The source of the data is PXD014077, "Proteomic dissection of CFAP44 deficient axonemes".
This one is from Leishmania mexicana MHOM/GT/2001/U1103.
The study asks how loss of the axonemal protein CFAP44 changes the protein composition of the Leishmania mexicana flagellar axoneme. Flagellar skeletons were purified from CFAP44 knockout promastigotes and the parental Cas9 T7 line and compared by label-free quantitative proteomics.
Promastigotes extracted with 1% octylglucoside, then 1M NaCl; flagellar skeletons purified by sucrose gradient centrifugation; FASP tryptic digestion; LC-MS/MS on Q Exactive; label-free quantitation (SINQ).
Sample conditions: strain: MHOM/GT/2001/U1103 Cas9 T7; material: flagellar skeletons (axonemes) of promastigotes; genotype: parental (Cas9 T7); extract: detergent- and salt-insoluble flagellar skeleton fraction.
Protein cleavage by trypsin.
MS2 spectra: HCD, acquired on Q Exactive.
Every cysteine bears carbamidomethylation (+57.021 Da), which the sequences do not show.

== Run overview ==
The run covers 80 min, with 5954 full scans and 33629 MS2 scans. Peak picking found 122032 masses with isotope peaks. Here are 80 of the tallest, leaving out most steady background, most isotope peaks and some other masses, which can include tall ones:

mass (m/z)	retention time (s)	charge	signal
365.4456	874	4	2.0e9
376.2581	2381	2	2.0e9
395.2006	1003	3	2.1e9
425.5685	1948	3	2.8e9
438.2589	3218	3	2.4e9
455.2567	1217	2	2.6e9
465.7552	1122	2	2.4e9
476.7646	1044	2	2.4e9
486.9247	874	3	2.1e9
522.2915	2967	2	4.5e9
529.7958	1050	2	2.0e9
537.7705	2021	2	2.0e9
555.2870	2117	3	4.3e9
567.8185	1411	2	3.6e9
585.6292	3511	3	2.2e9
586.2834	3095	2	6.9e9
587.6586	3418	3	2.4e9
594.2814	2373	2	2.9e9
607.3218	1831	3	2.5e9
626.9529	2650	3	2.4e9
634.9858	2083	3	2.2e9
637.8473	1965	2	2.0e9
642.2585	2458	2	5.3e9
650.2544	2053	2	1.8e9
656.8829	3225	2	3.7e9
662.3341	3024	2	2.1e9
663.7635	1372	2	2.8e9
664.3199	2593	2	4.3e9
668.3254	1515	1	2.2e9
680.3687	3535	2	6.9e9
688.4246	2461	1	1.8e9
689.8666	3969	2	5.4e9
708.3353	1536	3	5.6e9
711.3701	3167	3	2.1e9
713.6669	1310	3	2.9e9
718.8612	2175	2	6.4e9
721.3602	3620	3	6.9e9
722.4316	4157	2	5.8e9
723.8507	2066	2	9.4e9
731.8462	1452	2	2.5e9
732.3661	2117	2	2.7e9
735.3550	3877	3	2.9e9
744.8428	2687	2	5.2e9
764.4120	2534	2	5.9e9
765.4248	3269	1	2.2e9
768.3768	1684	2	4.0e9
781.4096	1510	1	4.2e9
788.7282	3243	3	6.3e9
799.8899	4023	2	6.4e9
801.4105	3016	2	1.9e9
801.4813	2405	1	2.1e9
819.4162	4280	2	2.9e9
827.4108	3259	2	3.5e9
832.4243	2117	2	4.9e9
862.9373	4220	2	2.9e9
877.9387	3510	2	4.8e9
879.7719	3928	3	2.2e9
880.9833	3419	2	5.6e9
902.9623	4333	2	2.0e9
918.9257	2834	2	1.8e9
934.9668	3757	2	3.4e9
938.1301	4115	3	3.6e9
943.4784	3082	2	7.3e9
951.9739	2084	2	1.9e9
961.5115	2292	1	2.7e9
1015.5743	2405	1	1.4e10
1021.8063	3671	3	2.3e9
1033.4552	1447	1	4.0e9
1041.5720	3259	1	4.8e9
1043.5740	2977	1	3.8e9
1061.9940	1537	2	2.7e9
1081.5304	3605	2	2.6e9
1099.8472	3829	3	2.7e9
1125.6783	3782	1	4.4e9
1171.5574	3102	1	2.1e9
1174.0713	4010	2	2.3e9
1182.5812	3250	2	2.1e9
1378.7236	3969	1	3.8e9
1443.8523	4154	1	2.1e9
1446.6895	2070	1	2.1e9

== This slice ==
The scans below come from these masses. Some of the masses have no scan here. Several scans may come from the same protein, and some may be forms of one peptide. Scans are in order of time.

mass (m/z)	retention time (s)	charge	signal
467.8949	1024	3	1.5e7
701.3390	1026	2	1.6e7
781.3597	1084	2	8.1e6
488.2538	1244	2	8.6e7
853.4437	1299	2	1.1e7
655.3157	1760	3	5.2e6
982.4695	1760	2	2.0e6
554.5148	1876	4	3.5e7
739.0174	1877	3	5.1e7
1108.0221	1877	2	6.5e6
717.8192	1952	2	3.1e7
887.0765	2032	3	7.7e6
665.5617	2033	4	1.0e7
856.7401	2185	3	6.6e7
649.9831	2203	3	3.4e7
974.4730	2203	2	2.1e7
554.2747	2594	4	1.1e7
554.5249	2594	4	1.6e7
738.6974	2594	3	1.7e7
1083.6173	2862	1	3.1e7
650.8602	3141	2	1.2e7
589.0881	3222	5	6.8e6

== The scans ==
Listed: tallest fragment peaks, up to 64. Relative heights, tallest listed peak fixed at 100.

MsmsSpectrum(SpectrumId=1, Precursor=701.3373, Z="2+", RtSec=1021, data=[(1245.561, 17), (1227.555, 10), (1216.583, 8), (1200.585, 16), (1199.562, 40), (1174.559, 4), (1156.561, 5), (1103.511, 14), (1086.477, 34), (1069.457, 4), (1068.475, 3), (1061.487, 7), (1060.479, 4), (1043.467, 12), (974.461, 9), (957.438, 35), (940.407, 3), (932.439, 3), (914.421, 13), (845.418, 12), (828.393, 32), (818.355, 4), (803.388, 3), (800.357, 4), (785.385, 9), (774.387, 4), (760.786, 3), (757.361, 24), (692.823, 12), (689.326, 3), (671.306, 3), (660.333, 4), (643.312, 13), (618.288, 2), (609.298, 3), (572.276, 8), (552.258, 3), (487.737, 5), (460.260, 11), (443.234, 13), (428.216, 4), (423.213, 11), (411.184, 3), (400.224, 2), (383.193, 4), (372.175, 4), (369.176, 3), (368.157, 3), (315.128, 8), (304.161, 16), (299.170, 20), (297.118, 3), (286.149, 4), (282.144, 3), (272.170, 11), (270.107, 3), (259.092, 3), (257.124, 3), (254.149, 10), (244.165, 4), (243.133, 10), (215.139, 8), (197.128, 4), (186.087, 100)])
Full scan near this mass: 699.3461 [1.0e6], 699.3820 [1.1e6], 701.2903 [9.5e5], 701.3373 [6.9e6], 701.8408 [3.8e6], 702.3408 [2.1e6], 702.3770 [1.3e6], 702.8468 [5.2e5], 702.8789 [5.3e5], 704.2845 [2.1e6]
Peak identities: 186.087 = b2, 1199.562 = y10-NH3, 957.438 = y8-NH3, 1086.477 = y9-NH3, 828.393 = y7-NH3, 757.361 = y6-NH3, 299.170 = b3, 304.161 = y2, 1103.511 = y9, 643.312 = y5-NH3, 443.234 = y3-NH3, 692.823 = precursor-NH3²⁺, 845.418 = y7, 423.213 = y7²⁺, 460.260 = y3, 1227.555 = b11, 243.133 = int. LE, 974.461 = y8, 1216.583 = y10, 315.128 = int. EAN, 572.276 = y4-NH3, 215.139 = int. LE-CO, 487.737 = y8²⁺, 428.216 = b4, 286.149 = y2-H2O, 660.333 = y5, 774.387 = y6, 372.175 = int. LEE, 282.144 = b3-NH3, 259.092 = int. EE, 411.184 = b4-NH3, 257.124 = int. ANA, 552.258 = y9²⁺, 297.118 = int. EAN-H2O
Best candidate: GQLEEANAERER
Probability correct: 99%
Source protein: Kinesin K39 (LMXM_14_1120, E9APV8)

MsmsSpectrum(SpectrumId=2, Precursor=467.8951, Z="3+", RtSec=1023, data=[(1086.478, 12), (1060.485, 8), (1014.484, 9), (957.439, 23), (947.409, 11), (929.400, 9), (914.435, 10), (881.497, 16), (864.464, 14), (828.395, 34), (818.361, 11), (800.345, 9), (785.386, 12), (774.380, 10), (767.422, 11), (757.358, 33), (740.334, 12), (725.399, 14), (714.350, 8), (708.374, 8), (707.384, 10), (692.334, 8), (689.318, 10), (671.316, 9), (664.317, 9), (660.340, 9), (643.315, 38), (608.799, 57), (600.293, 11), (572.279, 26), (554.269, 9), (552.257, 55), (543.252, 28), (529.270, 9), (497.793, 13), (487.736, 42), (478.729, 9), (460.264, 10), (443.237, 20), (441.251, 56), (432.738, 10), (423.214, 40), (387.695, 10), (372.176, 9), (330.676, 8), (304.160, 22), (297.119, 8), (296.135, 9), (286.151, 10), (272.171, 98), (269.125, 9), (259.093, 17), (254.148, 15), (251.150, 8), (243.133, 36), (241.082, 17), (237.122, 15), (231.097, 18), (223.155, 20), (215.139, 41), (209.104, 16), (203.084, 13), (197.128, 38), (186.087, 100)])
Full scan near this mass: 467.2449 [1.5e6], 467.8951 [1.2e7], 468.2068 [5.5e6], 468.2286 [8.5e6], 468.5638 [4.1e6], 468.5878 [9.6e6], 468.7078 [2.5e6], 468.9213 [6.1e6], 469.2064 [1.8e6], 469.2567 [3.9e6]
Same neutral mass as scan 1, in a different charge state and at about the same time. Shared peaks include scan 1's b2, y2, y3, y5, y6, y7²⁺, y8²⁺ and y9²⁺.
Peak identities: 186.087 = b2, 608.799 = y10²⁺, 552.257 = y9²⁺, 487.736 = y8²⁺, 215.139 = int. LE-CO, 423.214 = y7²⁺, 643.315 = y5-NH3, 243.133 = int. LE, 828.395 = y7-NH3, 757.358 = y6-NH3, 543.252 = y9-H2O²⁺, 572.279 = y4-NH3, 957.439 = y8-NH3, 304.160 = y2, 443.237 = y3-NH3, 231.097 = int. EE-CO, 259.093 = int. EE, 241.082 = int. EE-H2O, 1086.478 = y9-NH3, 600.293 = y10-NH3²⁺, 460.264 = y3, 774.380 = y6, 286.151 = y2-H2O, 387.695 = y6²⁺, 660.340 = y5, 664.317 = y11-NH3²⁺, 478.729 = y8-H2O²⁺, 372.176 = int. LEE, 330.676 = y5²⁺
Best candidate: GQLEEANAERER
Probability correct: 99%
Source protein: Kinesin K39 (LMXM_14_1120, E9APV8)

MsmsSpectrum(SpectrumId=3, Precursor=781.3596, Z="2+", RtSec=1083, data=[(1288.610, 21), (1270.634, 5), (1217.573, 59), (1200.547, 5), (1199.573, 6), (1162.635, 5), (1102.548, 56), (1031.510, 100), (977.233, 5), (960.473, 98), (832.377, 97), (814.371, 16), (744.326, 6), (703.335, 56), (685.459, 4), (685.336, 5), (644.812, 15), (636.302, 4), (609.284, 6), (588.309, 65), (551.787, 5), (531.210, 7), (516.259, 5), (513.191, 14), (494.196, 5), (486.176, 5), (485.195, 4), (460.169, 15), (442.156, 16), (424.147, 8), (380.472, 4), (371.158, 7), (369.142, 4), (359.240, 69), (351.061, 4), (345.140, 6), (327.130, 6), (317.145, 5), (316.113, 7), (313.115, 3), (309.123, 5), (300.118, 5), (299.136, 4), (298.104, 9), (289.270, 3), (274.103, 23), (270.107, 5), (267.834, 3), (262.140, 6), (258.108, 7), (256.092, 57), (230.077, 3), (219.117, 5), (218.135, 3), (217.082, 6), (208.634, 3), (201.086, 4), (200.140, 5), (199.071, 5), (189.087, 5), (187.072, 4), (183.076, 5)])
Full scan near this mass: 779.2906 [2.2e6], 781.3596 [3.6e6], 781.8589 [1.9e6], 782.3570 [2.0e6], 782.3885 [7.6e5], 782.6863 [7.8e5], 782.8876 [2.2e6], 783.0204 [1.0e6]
Peak identities: 1031.510 = y9, 960.473 = y8, 832.377 = y7, 359.240 = y3, 588.309 = y5, 1217.573 = y11, 256.092 = b3-H2O, 703.335 = y6, 1102.548 = y10, 274.103 = b3, 1288.610 = y12, 442.156 = b5-H2O, 814.371 = y7-H2O, 460.169 = b5, 644.812 = y12²⁺, 513.191 = b6-H2O, 298.104 = int. EAD-H2O, 258.108 = int. ADA, 316.113 = int. EAD, 345.140 = b4, 744.326 = y14-NH3²⁺, 327.130 = b4-H2O, 217.082 = int. SE, 1199.573 = y11-H2O, 609.284 = y11²⁺, 200.140 = int. AK, 1200.547 = y11-NH3, 516.259 = y9²⁺, 317.145 = a4, 183.076 = int. EA-H2O, 199.071 = int. SE-H2O, 189.087 = int. SE-CO, 201.086 = int. EA, 636.302 = y12-NH3²⁺, 187.072 = int. AD, 230.077 = int. DN
Best candidate: GSEADAAKEDNDALR
Probability correct: 99%
Source protein: Kinesin K39 (LMXM_14_1120, E9APV8)

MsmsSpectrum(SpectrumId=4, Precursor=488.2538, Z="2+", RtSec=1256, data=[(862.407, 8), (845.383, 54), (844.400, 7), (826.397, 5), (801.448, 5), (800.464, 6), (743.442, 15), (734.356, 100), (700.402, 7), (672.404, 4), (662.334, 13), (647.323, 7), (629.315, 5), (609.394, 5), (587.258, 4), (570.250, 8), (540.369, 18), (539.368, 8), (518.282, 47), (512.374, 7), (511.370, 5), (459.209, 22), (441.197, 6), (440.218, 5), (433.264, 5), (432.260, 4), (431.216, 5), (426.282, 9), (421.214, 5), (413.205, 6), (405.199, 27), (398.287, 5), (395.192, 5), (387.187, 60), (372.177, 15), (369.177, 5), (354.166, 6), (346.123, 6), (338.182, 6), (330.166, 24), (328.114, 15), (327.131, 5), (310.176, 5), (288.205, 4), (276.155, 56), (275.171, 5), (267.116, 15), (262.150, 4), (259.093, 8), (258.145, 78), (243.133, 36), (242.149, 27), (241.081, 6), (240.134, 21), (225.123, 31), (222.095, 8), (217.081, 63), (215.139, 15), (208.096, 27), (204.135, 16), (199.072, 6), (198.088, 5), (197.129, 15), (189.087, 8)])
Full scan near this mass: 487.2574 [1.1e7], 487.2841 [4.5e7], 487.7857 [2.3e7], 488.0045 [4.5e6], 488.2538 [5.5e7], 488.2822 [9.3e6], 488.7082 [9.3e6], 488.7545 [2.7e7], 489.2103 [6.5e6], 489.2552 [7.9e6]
Peak identities: 734.356 = y6, 258.145 = y2-H2O, 217.081 = int. SE, 387.187 = y3-H2O, 276.155 = y2, 845.383 = y7-NH3, 518.282 = y4, 243.133 = int. EL, 225.123 = b2-NH3, 242.149 = b2, 405.199 = y3, 330.166 = int. SEL, 459.209 = int. SELE, 215.139 = int. EL-CO, 372.177 = int. ELE, 862.407 = y7, 189.087 = int. SE-CO, 259.093 = int. EE, 844.400 = y7-H2O, 647.323 = y5, 441.197 = b4-NH3, 354.166 = int. ELE-H2O, 241.081 = int. EE-H2O, 199.072 = int. SE-H2O, 629.315 = y5-H2O, 440.218 = b4-H2O
Best candidate: LQSELEEK
Probability correct: 99%
Source protein: Kinesin K39 (LMXM_14_1120, E9APV8)

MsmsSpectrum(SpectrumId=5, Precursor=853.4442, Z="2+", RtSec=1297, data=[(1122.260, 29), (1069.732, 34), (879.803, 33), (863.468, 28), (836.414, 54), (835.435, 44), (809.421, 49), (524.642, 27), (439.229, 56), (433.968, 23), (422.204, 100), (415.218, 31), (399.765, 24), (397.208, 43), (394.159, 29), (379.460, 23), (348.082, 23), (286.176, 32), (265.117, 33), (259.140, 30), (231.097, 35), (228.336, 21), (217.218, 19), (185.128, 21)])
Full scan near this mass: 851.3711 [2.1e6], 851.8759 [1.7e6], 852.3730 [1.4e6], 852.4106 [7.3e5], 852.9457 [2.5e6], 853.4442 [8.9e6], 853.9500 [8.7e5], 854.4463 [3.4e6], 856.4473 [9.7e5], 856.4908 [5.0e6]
Peak identities: none made
Best candidate: unassigned

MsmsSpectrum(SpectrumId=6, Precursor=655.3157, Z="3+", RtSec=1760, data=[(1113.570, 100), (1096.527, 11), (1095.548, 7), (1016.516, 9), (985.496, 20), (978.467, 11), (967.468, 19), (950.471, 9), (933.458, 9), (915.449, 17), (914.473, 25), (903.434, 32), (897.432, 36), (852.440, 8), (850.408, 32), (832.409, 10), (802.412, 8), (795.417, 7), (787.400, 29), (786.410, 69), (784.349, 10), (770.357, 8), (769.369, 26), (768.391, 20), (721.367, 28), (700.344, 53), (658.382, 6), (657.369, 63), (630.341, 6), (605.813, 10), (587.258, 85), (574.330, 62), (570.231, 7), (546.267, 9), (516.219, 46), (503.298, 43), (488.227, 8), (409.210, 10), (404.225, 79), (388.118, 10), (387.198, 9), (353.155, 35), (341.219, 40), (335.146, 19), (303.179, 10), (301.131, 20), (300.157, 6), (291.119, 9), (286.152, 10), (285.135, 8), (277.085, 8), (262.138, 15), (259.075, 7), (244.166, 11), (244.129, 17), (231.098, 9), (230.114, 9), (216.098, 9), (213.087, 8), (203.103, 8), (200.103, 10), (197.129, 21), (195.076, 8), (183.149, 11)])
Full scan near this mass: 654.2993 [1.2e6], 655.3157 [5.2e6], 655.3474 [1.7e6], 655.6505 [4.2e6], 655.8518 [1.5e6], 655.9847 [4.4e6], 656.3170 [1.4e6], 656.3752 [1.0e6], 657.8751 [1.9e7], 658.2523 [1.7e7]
Peak identities: 1113.570 = y10-CH4SO, 587.258 = b5, 404.225 = y3, 786.410 = y7-CH4SO, 657.369 = y6-CH4SO, 574.330 = y5, 700.344 = b6, 516.219 = b4, 503.298 = y4, 897.432 = b8-H2O, 353.155 = b3, 850.408 = y7, 721.367 = y6, 769.369 = b7-H2O, 914.473 = y8-CH4SO, 301.131 = int. HY, 335.146 = b3-H2O, 978.467 = y8, 1096.527 = b10-H2O, 286.152 = y2-NH3, 832.409 = y7-H2O, 200.103 = int. QA, 303.179 = y2, 216.098 = b2, 387.198 = y3-NH3, 230.114 = int. TQ, 770.357 = b7-NH3, 277.085 = int. EM[Oxidation], 488.227 = a4, 570.231 = b5-NH3, 259.075 = int. EM[Oxidation]-H2O
Best candidate: NTHYALSQAQEM[Oxidation]AVTQR
Probability correct: 99%
Source protein: Uncharacterized protein (LMXM_28_0740, E9AZN6)

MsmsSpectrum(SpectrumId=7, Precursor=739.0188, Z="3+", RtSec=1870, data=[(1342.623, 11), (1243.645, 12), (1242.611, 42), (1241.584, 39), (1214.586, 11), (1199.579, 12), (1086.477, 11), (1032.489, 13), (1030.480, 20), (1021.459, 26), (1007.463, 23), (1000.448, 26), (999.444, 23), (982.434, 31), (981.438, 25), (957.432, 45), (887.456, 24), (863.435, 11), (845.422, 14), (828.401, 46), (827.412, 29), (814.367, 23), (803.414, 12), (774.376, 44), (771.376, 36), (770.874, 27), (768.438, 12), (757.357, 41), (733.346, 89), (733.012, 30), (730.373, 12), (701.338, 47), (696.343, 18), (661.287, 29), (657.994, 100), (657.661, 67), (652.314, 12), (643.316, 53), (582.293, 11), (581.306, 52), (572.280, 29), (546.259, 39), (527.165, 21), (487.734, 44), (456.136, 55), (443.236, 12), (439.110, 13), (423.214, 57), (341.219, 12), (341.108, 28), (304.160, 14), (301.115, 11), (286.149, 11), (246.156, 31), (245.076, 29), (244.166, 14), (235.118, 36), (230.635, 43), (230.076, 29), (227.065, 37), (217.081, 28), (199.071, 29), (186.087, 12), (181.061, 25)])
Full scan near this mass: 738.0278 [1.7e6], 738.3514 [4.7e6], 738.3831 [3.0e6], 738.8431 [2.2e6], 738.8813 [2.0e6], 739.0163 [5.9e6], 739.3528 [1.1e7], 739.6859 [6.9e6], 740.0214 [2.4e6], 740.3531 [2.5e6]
Compared with scan 2, this peptide measures about 813.37 Da heavier. Recurring here: that scan's y2, y6, y7²⁺ and y8²⁺. Shifted by that mass: that scan's b2 to 999.444 (b9 here).
Peak identities: 657.994 = y17³⁺+i, 733.346 = precursor-NH3³⁺, 657.661 = y17³⁺, 423.214 = y7²⁺, 456.136 = b4-H2O, 643.316 = y5-NH3, 701.338 = y12²⁺, 828.401 = y7-NH3, 957.432 = y8-NH3, 487.734 = y8²⁺, 774.376 = y6, 230.635 = y3²⁺, 757.357 = y6-NH3, 1241.584 = b11, 227.065 = b2-H2O, 771.376 = y13-NH3²⁺+i, 733.012 = precursor-H2O³⁺, 572.280 = y4-NH3, 827.412 = y7-H2O, 245.076 = b2, 230.076 = int. DN, 341.108 = b3-H2O, 217.081 = a2, 770.874 = y13-NH3²⁺, 1000.448 = b9+i, 981.438 = b9-H2O, 814.367 = b7, 999.444 = b9, 304.160 = y2, 845.422 = y7, 186.087 = int. GQ, 443.236 = y3-NH3, 1086.477 = y9-NH3, 301.115 = int. NDA, 286.149 = y2-H2O
Best candidate: EDNDALRGQLEEANAERER
Probability correct: 90%
Source protein: Kinesin K39 (LMXM_14_1120, E9APV8)

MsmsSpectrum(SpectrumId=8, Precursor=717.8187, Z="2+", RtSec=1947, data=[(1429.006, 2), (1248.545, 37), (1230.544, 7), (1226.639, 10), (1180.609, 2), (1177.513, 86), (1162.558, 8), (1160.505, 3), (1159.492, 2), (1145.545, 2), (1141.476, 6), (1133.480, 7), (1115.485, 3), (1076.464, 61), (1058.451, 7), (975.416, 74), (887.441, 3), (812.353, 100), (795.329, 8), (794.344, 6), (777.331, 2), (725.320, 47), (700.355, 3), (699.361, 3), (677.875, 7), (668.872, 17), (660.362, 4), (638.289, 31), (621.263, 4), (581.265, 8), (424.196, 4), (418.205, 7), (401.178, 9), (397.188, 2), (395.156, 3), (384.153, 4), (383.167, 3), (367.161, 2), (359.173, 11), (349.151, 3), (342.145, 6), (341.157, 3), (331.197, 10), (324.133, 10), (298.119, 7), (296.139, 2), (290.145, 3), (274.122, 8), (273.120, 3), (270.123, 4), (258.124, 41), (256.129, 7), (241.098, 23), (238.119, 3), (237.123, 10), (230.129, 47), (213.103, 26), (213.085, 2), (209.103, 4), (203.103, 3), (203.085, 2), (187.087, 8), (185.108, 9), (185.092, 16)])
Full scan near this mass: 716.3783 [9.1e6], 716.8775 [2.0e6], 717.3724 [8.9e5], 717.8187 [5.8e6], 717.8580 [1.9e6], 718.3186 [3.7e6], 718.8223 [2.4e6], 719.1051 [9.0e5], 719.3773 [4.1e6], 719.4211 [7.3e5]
Peak identities: 812.353 = y7, 1177.513 = y10, 975.416 = y8, 1076.464 = y9, 725.320 = y6, 230.129 = a2, 258.124 = b2, 1248.545 = y11, 638.289 = y5, 185.092 = int. TT-H2O, 359.173 = b3, 401.178 = y3-NH3, 795.329 = y7-NH3, 581.265 = y4, 1058.451 = y9-H2O, 1230.544 = y11-H2O, 418.205 = y3, 794.344 = y7-H2O, 621.263 = y5-NH3, 203.103 = int. TT, 341.157 = b3-H2O, 349.151 = int. GYQ, 290.145 = y2, 395.156 = int. YSSG, 273.120 = y2-NH3, 1159.492 = y10-H2O
Best candidate: WATTYSSGYQDR
Probability correct: 99%
Source protein: Uncharacterized protein (LMXM_28_0740, E9AZN6)

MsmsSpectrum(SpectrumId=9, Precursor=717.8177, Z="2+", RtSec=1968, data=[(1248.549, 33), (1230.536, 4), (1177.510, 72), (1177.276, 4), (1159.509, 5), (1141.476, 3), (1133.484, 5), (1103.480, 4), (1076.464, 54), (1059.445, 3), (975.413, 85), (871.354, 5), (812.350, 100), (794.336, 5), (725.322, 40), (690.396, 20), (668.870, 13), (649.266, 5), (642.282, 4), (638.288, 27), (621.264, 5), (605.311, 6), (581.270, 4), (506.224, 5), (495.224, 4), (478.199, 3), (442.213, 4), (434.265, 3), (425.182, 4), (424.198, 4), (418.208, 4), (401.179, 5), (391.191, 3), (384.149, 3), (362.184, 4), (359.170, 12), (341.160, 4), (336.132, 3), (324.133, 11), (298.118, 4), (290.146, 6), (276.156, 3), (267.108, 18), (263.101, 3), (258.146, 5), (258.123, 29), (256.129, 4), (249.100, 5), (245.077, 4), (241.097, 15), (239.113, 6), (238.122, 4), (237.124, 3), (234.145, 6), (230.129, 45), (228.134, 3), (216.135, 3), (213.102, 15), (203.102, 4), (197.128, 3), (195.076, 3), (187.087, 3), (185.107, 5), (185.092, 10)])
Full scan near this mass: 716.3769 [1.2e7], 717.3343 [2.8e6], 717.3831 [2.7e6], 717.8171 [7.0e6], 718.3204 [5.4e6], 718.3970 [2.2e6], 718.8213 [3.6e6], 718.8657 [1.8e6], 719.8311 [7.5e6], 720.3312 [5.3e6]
Same precursor as scan 8 and at about the same time. Shared peaks include scan 8's y4, y5, y6, y7, y8, y9, y10 and y11.
Peak identities: 812.350 = y7, 975.413 = y8, 1177.510 = y10, 1076.464 = y9, 230.129 = a2, 725.322 = y6, 1248.549 = y11, 258.123 = b2, 638.288 = y5, 359.170 = b3, 185.092 = int. TT-H2O, 290.146 = y2, 1159.509 = y10-H2O, 794.336 = y7-H2O, 621.264 = y5-NH3, 401.179 = y3-NH3, 442.213 = b4-H2O, 203.102 = int. TT, 581.270 = y4, 1230.536 = y11-H2O, 341.160 = b3-H2O, 418.208 = y3, 1059.445 = y9-NH3
Best candidate: WATTYSSGYQDR
Probability correct: 99%
Source protein: Uncharacterized protein (LMXM_28_0740, E9AZN6)

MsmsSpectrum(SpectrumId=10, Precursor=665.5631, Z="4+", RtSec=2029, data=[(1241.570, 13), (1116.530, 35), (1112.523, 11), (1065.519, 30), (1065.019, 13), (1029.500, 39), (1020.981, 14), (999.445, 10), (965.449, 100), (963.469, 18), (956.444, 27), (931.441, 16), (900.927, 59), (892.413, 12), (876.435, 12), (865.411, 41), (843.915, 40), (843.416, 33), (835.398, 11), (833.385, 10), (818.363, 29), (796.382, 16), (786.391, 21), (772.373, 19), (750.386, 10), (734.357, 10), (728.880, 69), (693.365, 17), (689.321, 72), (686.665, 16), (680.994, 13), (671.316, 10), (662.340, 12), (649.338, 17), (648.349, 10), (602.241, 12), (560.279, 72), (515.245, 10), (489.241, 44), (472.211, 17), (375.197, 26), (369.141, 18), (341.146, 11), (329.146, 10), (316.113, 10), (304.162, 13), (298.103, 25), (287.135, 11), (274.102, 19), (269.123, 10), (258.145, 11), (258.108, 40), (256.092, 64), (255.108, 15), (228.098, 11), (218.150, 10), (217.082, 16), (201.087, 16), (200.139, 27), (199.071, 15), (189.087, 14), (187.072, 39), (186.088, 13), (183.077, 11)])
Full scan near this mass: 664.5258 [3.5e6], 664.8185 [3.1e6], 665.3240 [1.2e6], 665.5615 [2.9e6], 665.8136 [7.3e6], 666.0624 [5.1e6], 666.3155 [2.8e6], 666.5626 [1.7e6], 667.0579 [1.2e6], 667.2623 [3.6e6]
Peak identities: 965.449 = y17²⁺, 689.321 = y6, 560.279 = y5, 728.880 = y13²⁺, 256.092 = b3-H2O, 900.927 = y16²⁺, 489.241 = y4, 258.108 = int. ADA, 843.915 = y15²⁺+i, 187.072 = int. AD, 1029.500 = y18²⁺, 1116.530 = y10, 843.416 = y15²⁺, 1065.519 = y19²⁺+i, 818.363 = y7, 200.139 = int. AK, 956.444 = y17-H2O²⁺, 375.197 = y3, 298.103 = int. EAD-H2O, 786.391 = y14²⁺, 772.373 = y21³⁺, 274.102 = b3, 472.211 = y4-NH3, 693.365 = y12²⁺, 217.082 = int. SE, 931.441 = y8, 201.087 = int. EA, 686.665 = y18³⁺, 199.071 = int. SE-H2O, 189.087 = int. SE-CO, 1020.981 = y18-NH3²⁺, 304.162 = y2, 1065.019 = y19²⁺, 186.088 = int. GQ, 602.241 = b7, 892.413 = y16-NH3²⁺, 287.135 = y2-NH3, 258.145 = int. KE, 183.077 = int. EA-H2O, 316.113 = int. EAD, 515.245 = b15³⁺, 671.316 = y6-H2O, 329.146 = int. ADAA
Best candidate: GSEADAAKEDNDALRGQLEEANAER
Probability correct: 99%
Source protein: Kinesin K39 (LMXM_14_1120, E9APV8)

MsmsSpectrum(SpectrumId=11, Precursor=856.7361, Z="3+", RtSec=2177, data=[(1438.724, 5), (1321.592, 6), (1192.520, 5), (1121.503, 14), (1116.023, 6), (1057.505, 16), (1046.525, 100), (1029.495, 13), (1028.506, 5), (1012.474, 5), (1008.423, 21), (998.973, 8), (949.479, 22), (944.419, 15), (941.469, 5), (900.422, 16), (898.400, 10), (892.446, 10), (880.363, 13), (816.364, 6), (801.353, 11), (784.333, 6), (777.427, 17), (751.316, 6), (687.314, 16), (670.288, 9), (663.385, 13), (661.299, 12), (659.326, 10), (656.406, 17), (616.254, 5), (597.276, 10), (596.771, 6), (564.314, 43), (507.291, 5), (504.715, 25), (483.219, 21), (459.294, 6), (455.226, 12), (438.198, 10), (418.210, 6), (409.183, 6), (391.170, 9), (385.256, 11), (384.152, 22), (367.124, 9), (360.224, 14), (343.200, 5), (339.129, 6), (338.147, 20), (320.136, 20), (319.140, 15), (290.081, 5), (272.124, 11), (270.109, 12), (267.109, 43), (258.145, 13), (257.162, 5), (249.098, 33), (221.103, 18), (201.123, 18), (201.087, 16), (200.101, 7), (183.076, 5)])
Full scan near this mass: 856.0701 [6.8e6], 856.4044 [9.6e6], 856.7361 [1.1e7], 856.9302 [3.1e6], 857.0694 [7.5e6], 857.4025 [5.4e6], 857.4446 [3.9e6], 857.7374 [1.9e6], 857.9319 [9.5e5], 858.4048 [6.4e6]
Peak identities: 267.109 = b2, 249.098 = b2-H2O, 320.136 = b3-H2O, 338.147 = b3, 656.406 = y6, 385.256 = y3, 391.170 = b4-H2O, 998.973 = y18²⁺, 409.183 = b4, 1116.023 = y20²⁺, 941.469 = y17²⁺
Best candidate: EHAAYDVAEASHMNDRDATVPLR
Probability correct: 90%
Source protein: Uncharacterized protein (LMXM_28_0740, E9AZN6)

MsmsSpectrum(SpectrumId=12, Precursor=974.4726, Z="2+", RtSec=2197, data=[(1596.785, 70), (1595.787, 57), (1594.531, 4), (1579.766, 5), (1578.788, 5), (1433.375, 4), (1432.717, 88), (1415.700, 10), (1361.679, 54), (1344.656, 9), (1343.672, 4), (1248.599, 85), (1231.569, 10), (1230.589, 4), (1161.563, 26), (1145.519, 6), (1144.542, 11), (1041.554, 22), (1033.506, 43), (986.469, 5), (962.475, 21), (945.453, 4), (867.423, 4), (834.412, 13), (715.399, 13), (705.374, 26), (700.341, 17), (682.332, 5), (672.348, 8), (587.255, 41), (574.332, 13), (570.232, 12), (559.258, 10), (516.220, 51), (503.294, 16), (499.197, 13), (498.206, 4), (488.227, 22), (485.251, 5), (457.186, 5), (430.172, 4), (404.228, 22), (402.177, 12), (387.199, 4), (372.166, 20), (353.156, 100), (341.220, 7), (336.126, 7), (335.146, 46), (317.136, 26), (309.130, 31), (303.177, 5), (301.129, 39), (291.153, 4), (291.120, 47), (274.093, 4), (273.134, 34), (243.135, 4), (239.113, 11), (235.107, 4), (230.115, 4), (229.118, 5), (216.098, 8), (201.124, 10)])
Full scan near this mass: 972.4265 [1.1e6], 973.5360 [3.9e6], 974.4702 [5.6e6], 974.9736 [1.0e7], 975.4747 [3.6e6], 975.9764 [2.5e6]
Against scan 6, this peptide measures about 15.99 Da lighter. Recurring here: scan 6's b3, b4, b5, b6, y2, y3, y4 and y5. Shifted by that mass: that scan's y6 to 705.374, y7 to 834.412, y8 to 962.475.
Peak identities: 353.156 = b3, 1432.717 = y13, 1248.599 = y11, 1596.785 = y14+i, 1595.787 = y14, 1361.679 = y12, 516.220 = b4, 335.146 = b3-H2O, 1033.506 = y9, 587.255 = b5, 301.129 = int. HY, 273.134 = int. HY-CO, 1161.563 = y10, 705.374 = y6, 404.228 = y3, 488.227 = a4, 962.475 = y8, 372.166 = int. HYA, 700.341 = b6, 503.294 = y4, 499.197 = b4-NH3, 574.332 = y5, 834.412 = y7, 402.177 = int. THY, 570.232 = b5-NH3, 239.113 = int. TH, 1144.542 = y10-NH3, 1415.700 = y13-NH3, 201.124 = int. LS, 1231.569 = y11-NH3, 1344.656 = y12-NH3, 216.098 = b2, 672.348 = y12-H2O²⁺, 336.126 = b3-NH3, 986.469 = b9, 485.251 = int. HYAL, 303.177 = y2, 682.332 = b6-H2O, 230.115 = int. TQ, 945.453 = y8-NH3, 387.199 = y3-NH3, 498.206 = b4-H2O, 1230.589 = y11-H2O, 1343.672 = y12-H2O, 235.107 = int. YA
Best candidate: NTHYALSQAQEMAVTQR
Probability correct: 99%
Source protein: Uncharacterized protein (LMXM_28_0740, E9AZN6)

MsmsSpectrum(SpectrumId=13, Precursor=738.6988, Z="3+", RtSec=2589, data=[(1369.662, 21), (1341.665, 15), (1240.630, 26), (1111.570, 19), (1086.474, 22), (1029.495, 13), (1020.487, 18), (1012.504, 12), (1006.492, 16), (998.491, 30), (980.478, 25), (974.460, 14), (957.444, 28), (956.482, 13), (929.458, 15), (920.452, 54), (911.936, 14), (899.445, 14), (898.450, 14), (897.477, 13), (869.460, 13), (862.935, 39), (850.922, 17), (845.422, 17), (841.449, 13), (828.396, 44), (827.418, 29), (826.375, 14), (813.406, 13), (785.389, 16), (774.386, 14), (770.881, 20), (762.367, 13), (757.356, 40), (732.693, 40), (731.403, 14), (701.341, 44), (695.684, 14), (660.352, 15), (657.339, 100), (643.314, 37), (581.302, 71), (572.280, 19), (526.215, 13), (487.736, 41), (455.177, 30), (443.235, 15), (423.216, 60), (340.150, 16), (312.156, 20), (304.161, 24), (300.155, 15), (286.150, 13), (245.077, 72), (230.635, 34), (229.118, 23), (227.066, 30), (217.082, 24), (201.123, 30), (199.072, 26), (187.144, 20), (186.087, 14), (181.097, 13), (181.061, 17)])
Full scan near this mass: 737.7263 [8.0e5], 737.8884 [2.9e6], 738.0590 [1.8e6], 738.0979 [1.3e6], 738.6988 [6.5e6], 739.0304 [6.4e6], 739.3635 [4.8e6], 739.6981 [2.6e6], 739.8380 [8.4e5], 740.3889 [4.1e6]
Against scan 2, this peptide measures about 812.41 Da heavier. Shared peaks include that scan's y2, y6, y7²⁺ and y8²⁺. Moved by the same mass: that scan's b2 to 998.491 (b9 here).
Peak identities: 657.339 = y17³⁺, 245.077 = b2, 423.216 = y7²⁺, 920.452 = y16-NH3²⁺, 828.396 = y7-NH3, 701.341 = y12²⁺, 487.736 = y8²⁺, 732.693 = precursor-H2O³⁺, 757.356 = y6-NH3, 862.935 = y15-NH3²⁺, 643.314 = y5-NH3, 230.635 = y3²⁺, 227.066 = b2-H2O, 998.491 = b9, 455.177 = b4-H2O, 201.123 = int. DI-CO, 827.418 = y7-H2O, 957.444 = y8-NH3, 1240.630 = b11, 980.478 = b9-H2O, 217.082 = a2, 304.161 = y2, 229.118 = int. DI, 1086.474 = y9-NH3, 1369.662 = b12, 770.881 = y13-NH3²⁺, 572.280 = y4-NH3, 1111.570 = b10, 1020.487 = b18²⁺, 845.422 = y7, 340.150 = b3-H2O, 443.235 = y3-NH3, 300.155 = int. IDA, 1341.665 = a12, 774.386 = y6, 695.684 = y18³⁺, 974.460 = y8, 186.087 = int. GQ, 286.150 = y2-H2O, 813.406 = b7, 526.215 = b5-H2O
Best candidate: EDIDALRGQLEEANAERER
Probability correct: 99%
Source protein: Kinesin K39 (LMXM_14_1120, E9APV8)

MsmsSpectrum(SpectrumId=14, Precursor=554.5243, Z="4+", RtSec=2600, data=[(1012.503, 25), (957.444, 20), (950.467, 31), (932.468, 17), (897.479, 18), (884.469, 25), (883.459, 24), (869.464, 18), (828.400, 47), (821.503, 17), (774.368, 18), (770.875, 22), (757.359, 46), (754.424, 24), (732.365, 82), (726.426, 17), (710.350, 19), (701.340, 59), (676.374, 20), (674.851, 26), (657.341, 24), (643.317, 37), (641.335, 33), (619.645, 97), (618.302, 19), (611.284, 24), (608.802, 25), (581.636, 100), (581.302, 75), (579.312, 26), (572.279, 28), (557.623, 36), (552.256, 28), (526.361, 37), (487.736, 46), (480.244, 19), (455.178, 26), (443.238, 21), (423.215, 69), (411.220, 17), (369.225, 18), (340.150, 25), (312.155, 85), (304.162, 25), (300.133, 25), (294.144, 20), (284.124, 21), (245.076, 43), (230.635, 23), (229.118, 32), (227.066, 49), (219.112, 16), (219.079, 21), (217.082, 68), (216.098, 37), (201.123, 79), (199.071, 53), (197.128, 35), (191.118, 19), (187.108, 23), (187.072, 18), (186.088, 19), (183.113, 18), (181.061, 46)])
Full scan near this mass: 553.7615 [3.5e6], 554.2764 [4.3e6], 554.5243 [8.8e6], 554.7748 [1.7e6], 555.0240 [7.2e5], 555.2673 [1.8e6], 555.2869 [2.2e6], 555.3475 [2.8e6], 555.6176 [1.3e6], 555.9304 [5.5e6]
Peak identities: 581.636 = y15³⁺+i, 619.645 = y16³⁺, 201.123 = int. DI-CO, 581.302 = y15³⁺, 423.215 = y7²⁺, 217.082 = a2, 701.340 = y12²⁺, 227.066 = b2-H2O, 828.400 = y7-NH3, 487.736 = y8²⁺, 757.359 = y6-NH3, 245.076 = b2, 643.317 = y5-NH3, 557.623 = y14³⁺, 229.118 = int. DI, 572.279 = y4-NH3, 552.256 = y9²⁺, 455.178 = b4-H2O, 608.802 = y10²⁺, 304.162 = y2, 340.150 = b3-H2O, 657.341 = y17³⁺, 230.635 = y3²⁺, 770.875 = y13-NH3²⁺, 443.238 = y3-NH3, 957.444 = y8-NH3, 186.088 = int. GQ, 187.072 = int. DA
Best candidate: EDIDALRGQLEEANAERER selected as M+1
Probability correct: 99%
Source protein: Kinesin K39 (LMXM_14_1120, E9APV8)

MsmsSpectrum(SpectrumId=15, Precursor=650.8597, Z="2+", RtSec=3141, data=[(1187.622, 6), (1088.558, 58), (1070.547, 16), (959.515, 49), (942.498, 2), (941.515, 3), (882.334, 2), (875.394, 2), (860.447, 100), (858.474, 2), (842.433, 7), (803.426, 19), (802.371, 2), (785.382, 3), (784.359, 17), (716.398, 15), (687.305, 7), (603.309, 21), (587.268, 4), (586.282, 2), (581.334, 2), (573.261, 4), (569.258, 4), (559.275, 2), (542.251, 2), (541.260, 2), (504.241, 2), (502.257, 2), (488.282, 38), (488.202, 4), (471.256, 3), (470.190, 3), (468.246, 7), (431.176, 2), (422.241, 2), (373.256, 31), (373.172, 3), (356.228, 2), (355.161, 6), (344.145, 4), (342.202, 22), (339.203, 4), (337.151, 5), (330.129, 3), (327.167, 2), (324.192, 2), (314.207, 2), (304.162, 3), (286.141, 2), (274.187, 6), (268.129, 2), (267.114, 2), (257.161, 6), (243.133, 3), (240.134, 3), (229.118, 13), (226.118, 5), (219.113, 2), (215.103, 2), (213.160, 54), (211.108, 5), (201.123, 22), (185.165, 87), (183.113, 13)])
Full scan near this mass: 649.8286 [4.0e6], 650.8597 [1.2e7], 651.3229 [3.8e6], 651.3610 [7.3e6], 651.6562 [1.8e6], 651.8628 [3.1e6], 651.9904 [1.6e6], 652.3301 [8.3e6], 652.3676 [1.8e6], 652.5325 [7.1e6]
Peak identities: 860.447 = y8, 185.165 = a2, 1088.558 = y10, 213.160 = b2, 959.515 = y9, 488.282 = y4, 373.256 = y3, 342.202 = b3, 201.123 = int. SL, 603.309 = y5, 803.426 = y7, 1070.547 = y10-H2O, 716.398 = y6, 229.118 = int. VE, 183.113 = int. SL-H2O, 842.433 = y8-H2O, 274.187 = y2, 257.161 = y2-NH3, 1187.622 = y11, 211.108 = int. VE-H2O, 344.145 = int. LDD, 373.172 = int. EVGS, 471.256 = y4-NH3, 330.129 = int. DDV, 431.176 = int. SLDD, 586.282 = y5-NH3, 314.207 = a3, 286.141 = int. EVG, 215.103 = int. DV, 356.228 = y3-NH3, 268.129 = int. EVG-H2O, 324.192 = b3-H2O
Best candidate: LVEVGSLDDVVR
Probability correct: 99%
Source protein: Kinesin K39 (LMXM_14_1120, E9APV8)

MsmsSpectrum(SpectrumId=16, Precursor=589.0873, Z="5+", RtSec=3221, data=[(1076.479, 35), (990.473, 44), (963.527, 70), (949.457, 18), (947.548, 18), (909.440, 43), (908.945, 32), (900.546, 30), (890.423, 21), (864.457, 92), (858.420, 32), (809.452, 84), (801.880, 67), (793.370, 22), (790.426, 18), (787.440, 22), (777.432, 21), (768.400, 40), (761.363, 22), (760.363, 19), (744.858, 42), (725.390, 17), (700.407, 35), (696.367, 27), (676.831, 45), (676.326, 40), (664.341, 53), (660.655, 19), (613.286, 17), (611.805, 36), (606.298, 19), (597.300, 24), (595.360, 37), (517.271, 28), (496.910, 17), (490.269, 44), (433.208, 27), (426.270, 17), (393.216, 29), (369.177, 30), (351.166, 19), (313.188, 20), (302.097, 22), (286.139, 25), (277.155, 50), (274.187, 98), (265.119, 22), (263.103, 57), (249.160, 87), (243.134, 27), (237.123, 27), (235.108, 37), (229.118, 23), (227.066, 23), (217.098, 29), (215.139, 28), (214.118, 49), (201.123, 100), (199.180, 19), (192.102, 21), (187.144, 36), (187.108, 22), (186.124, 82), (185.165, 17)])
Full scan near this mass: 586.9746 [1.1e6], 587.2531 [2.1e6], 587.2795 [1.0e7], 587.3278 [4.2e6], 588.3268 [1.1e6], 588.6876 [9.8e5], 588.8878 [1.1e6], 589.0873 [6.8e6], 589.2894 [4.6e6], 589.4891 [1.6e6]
Peak identities: 274.187 = y2, 801.880 = y12²⁺, 676.831 = y10²⁺+i, 990.473 = y15²⁺, 909.440 = y14²⁺+i, 744.858 = y11²⁺, 676.326 = y10²⁺, 768.400 = y6-NH3, 611.805 = y9²⁺, 858.420 = y13²⁺, 908.945 = y14²⁺, 393.216 = y6²⁺, 433.208 = b4, 286.139 = int. DGI, 793.370 = y12-NH3²⁺, 302.097 = int. EDG, 606.298 = y14³⁺, 660.655 = y15³⁺, 496.910 = y11³⁺
Best candidate: AVFDIEDGIYTINHEYHHPREEVR selected as M+2
Probability correct: 90%
Source protein: Uncharacterized protein (LMXM_28_0740, E9AZN6)

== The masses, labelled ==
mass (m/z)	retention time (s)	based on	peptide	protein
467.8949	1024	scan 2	GQLEEANAERER	Kinesin K39 (E9APV8)
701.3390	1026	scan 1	GQLEEANAERER	Kinesin K39 (E9APV8)
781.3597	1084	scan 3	GSEADAAKEDNDALR	Kinesin K39 (E9APV8)
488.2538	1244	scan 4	LQSELEEK	Kinesin K39 (E9APV8)
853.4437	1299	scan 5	unassigned	-
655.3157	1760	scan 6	NTHYALSQAQEM[Oxidation]AVTQR	Uncharacterized protein (E9AZN6)
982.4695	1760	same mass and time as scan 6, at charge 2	NTHYALSQAQEM[Oxidation]AVTQR	Uncharacterized protein (E9AZN6)
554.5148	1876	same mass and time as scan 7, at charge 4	EDNDALRGQLEEANAERER	Kinesin K39 (E9APV8)
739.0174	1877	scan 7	EDNDALRGQLEEANAERER	Kinesin K39 (E9APV8)
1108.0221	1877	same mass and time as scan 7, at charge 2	EDNDALRGQLEEANAERER	Kinesin K39 (E9APV8)
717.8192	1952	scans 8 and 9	WATTYSSGYQDR	Uncharacterized protein (E9AZN6)
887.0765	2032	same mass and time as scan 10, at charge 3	GSEADAAKEDNDALRGQLEEANAER	Kinesin K39 (E9APV8)
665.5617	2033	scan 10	GSEADAAKEDNDALRGQLEEANAER	Kinesin K39 (E9APV8)
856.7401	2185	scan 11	EHAAYDVAEASHMNDRDATVPLR	Uncharacterized protein (E9AZN6)
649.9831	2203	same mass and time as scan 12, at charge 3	NTHYALSQAQEMAVTQR	Uncharacterized protein (E9AZN6)
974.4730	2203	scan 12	NTHYALSQAQEMAVTQR	Uncharacterized protein (E9AZN6)
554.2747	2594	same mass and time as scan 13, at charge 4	EDIDALRGQLEEANAERER	Kinesin K39 (E9APV8)
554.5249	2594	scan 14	EDIDALRGQLEEANAERER selected as M+1	Kinesin K39 (E9APV8)
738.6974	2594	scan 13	EDIDALRGQLEEANAERER	Kinesin K39 (E9APV8)
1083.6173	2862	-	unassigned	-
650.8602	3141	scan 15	LVEVGSLDDVVR	Kinesin K39 (E9APV8)
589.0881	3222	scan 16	AVFDIEDGIYTINHEYHHPREEVR selected as M+2	Uncharacterized protein (E9AZN6)

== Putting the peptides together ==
- Scans 1, 2, 3, 4, 7, 10, 13, 14 and 15: 7 peptides of Kinesin K39 (LMXM_14_1120, E9APV8). These scans cover residues 234-245, 934-941, 950-968 and 977-1003 of its 2663 residues.
- Scans 6, 8, 9, 11, 12 and 16: 4 peptides of Uncharacterized protein (LMXM_28_0740, E9AZN6). These scans cover residues 259-298, 310-321 and 335-358 of its 394 residues.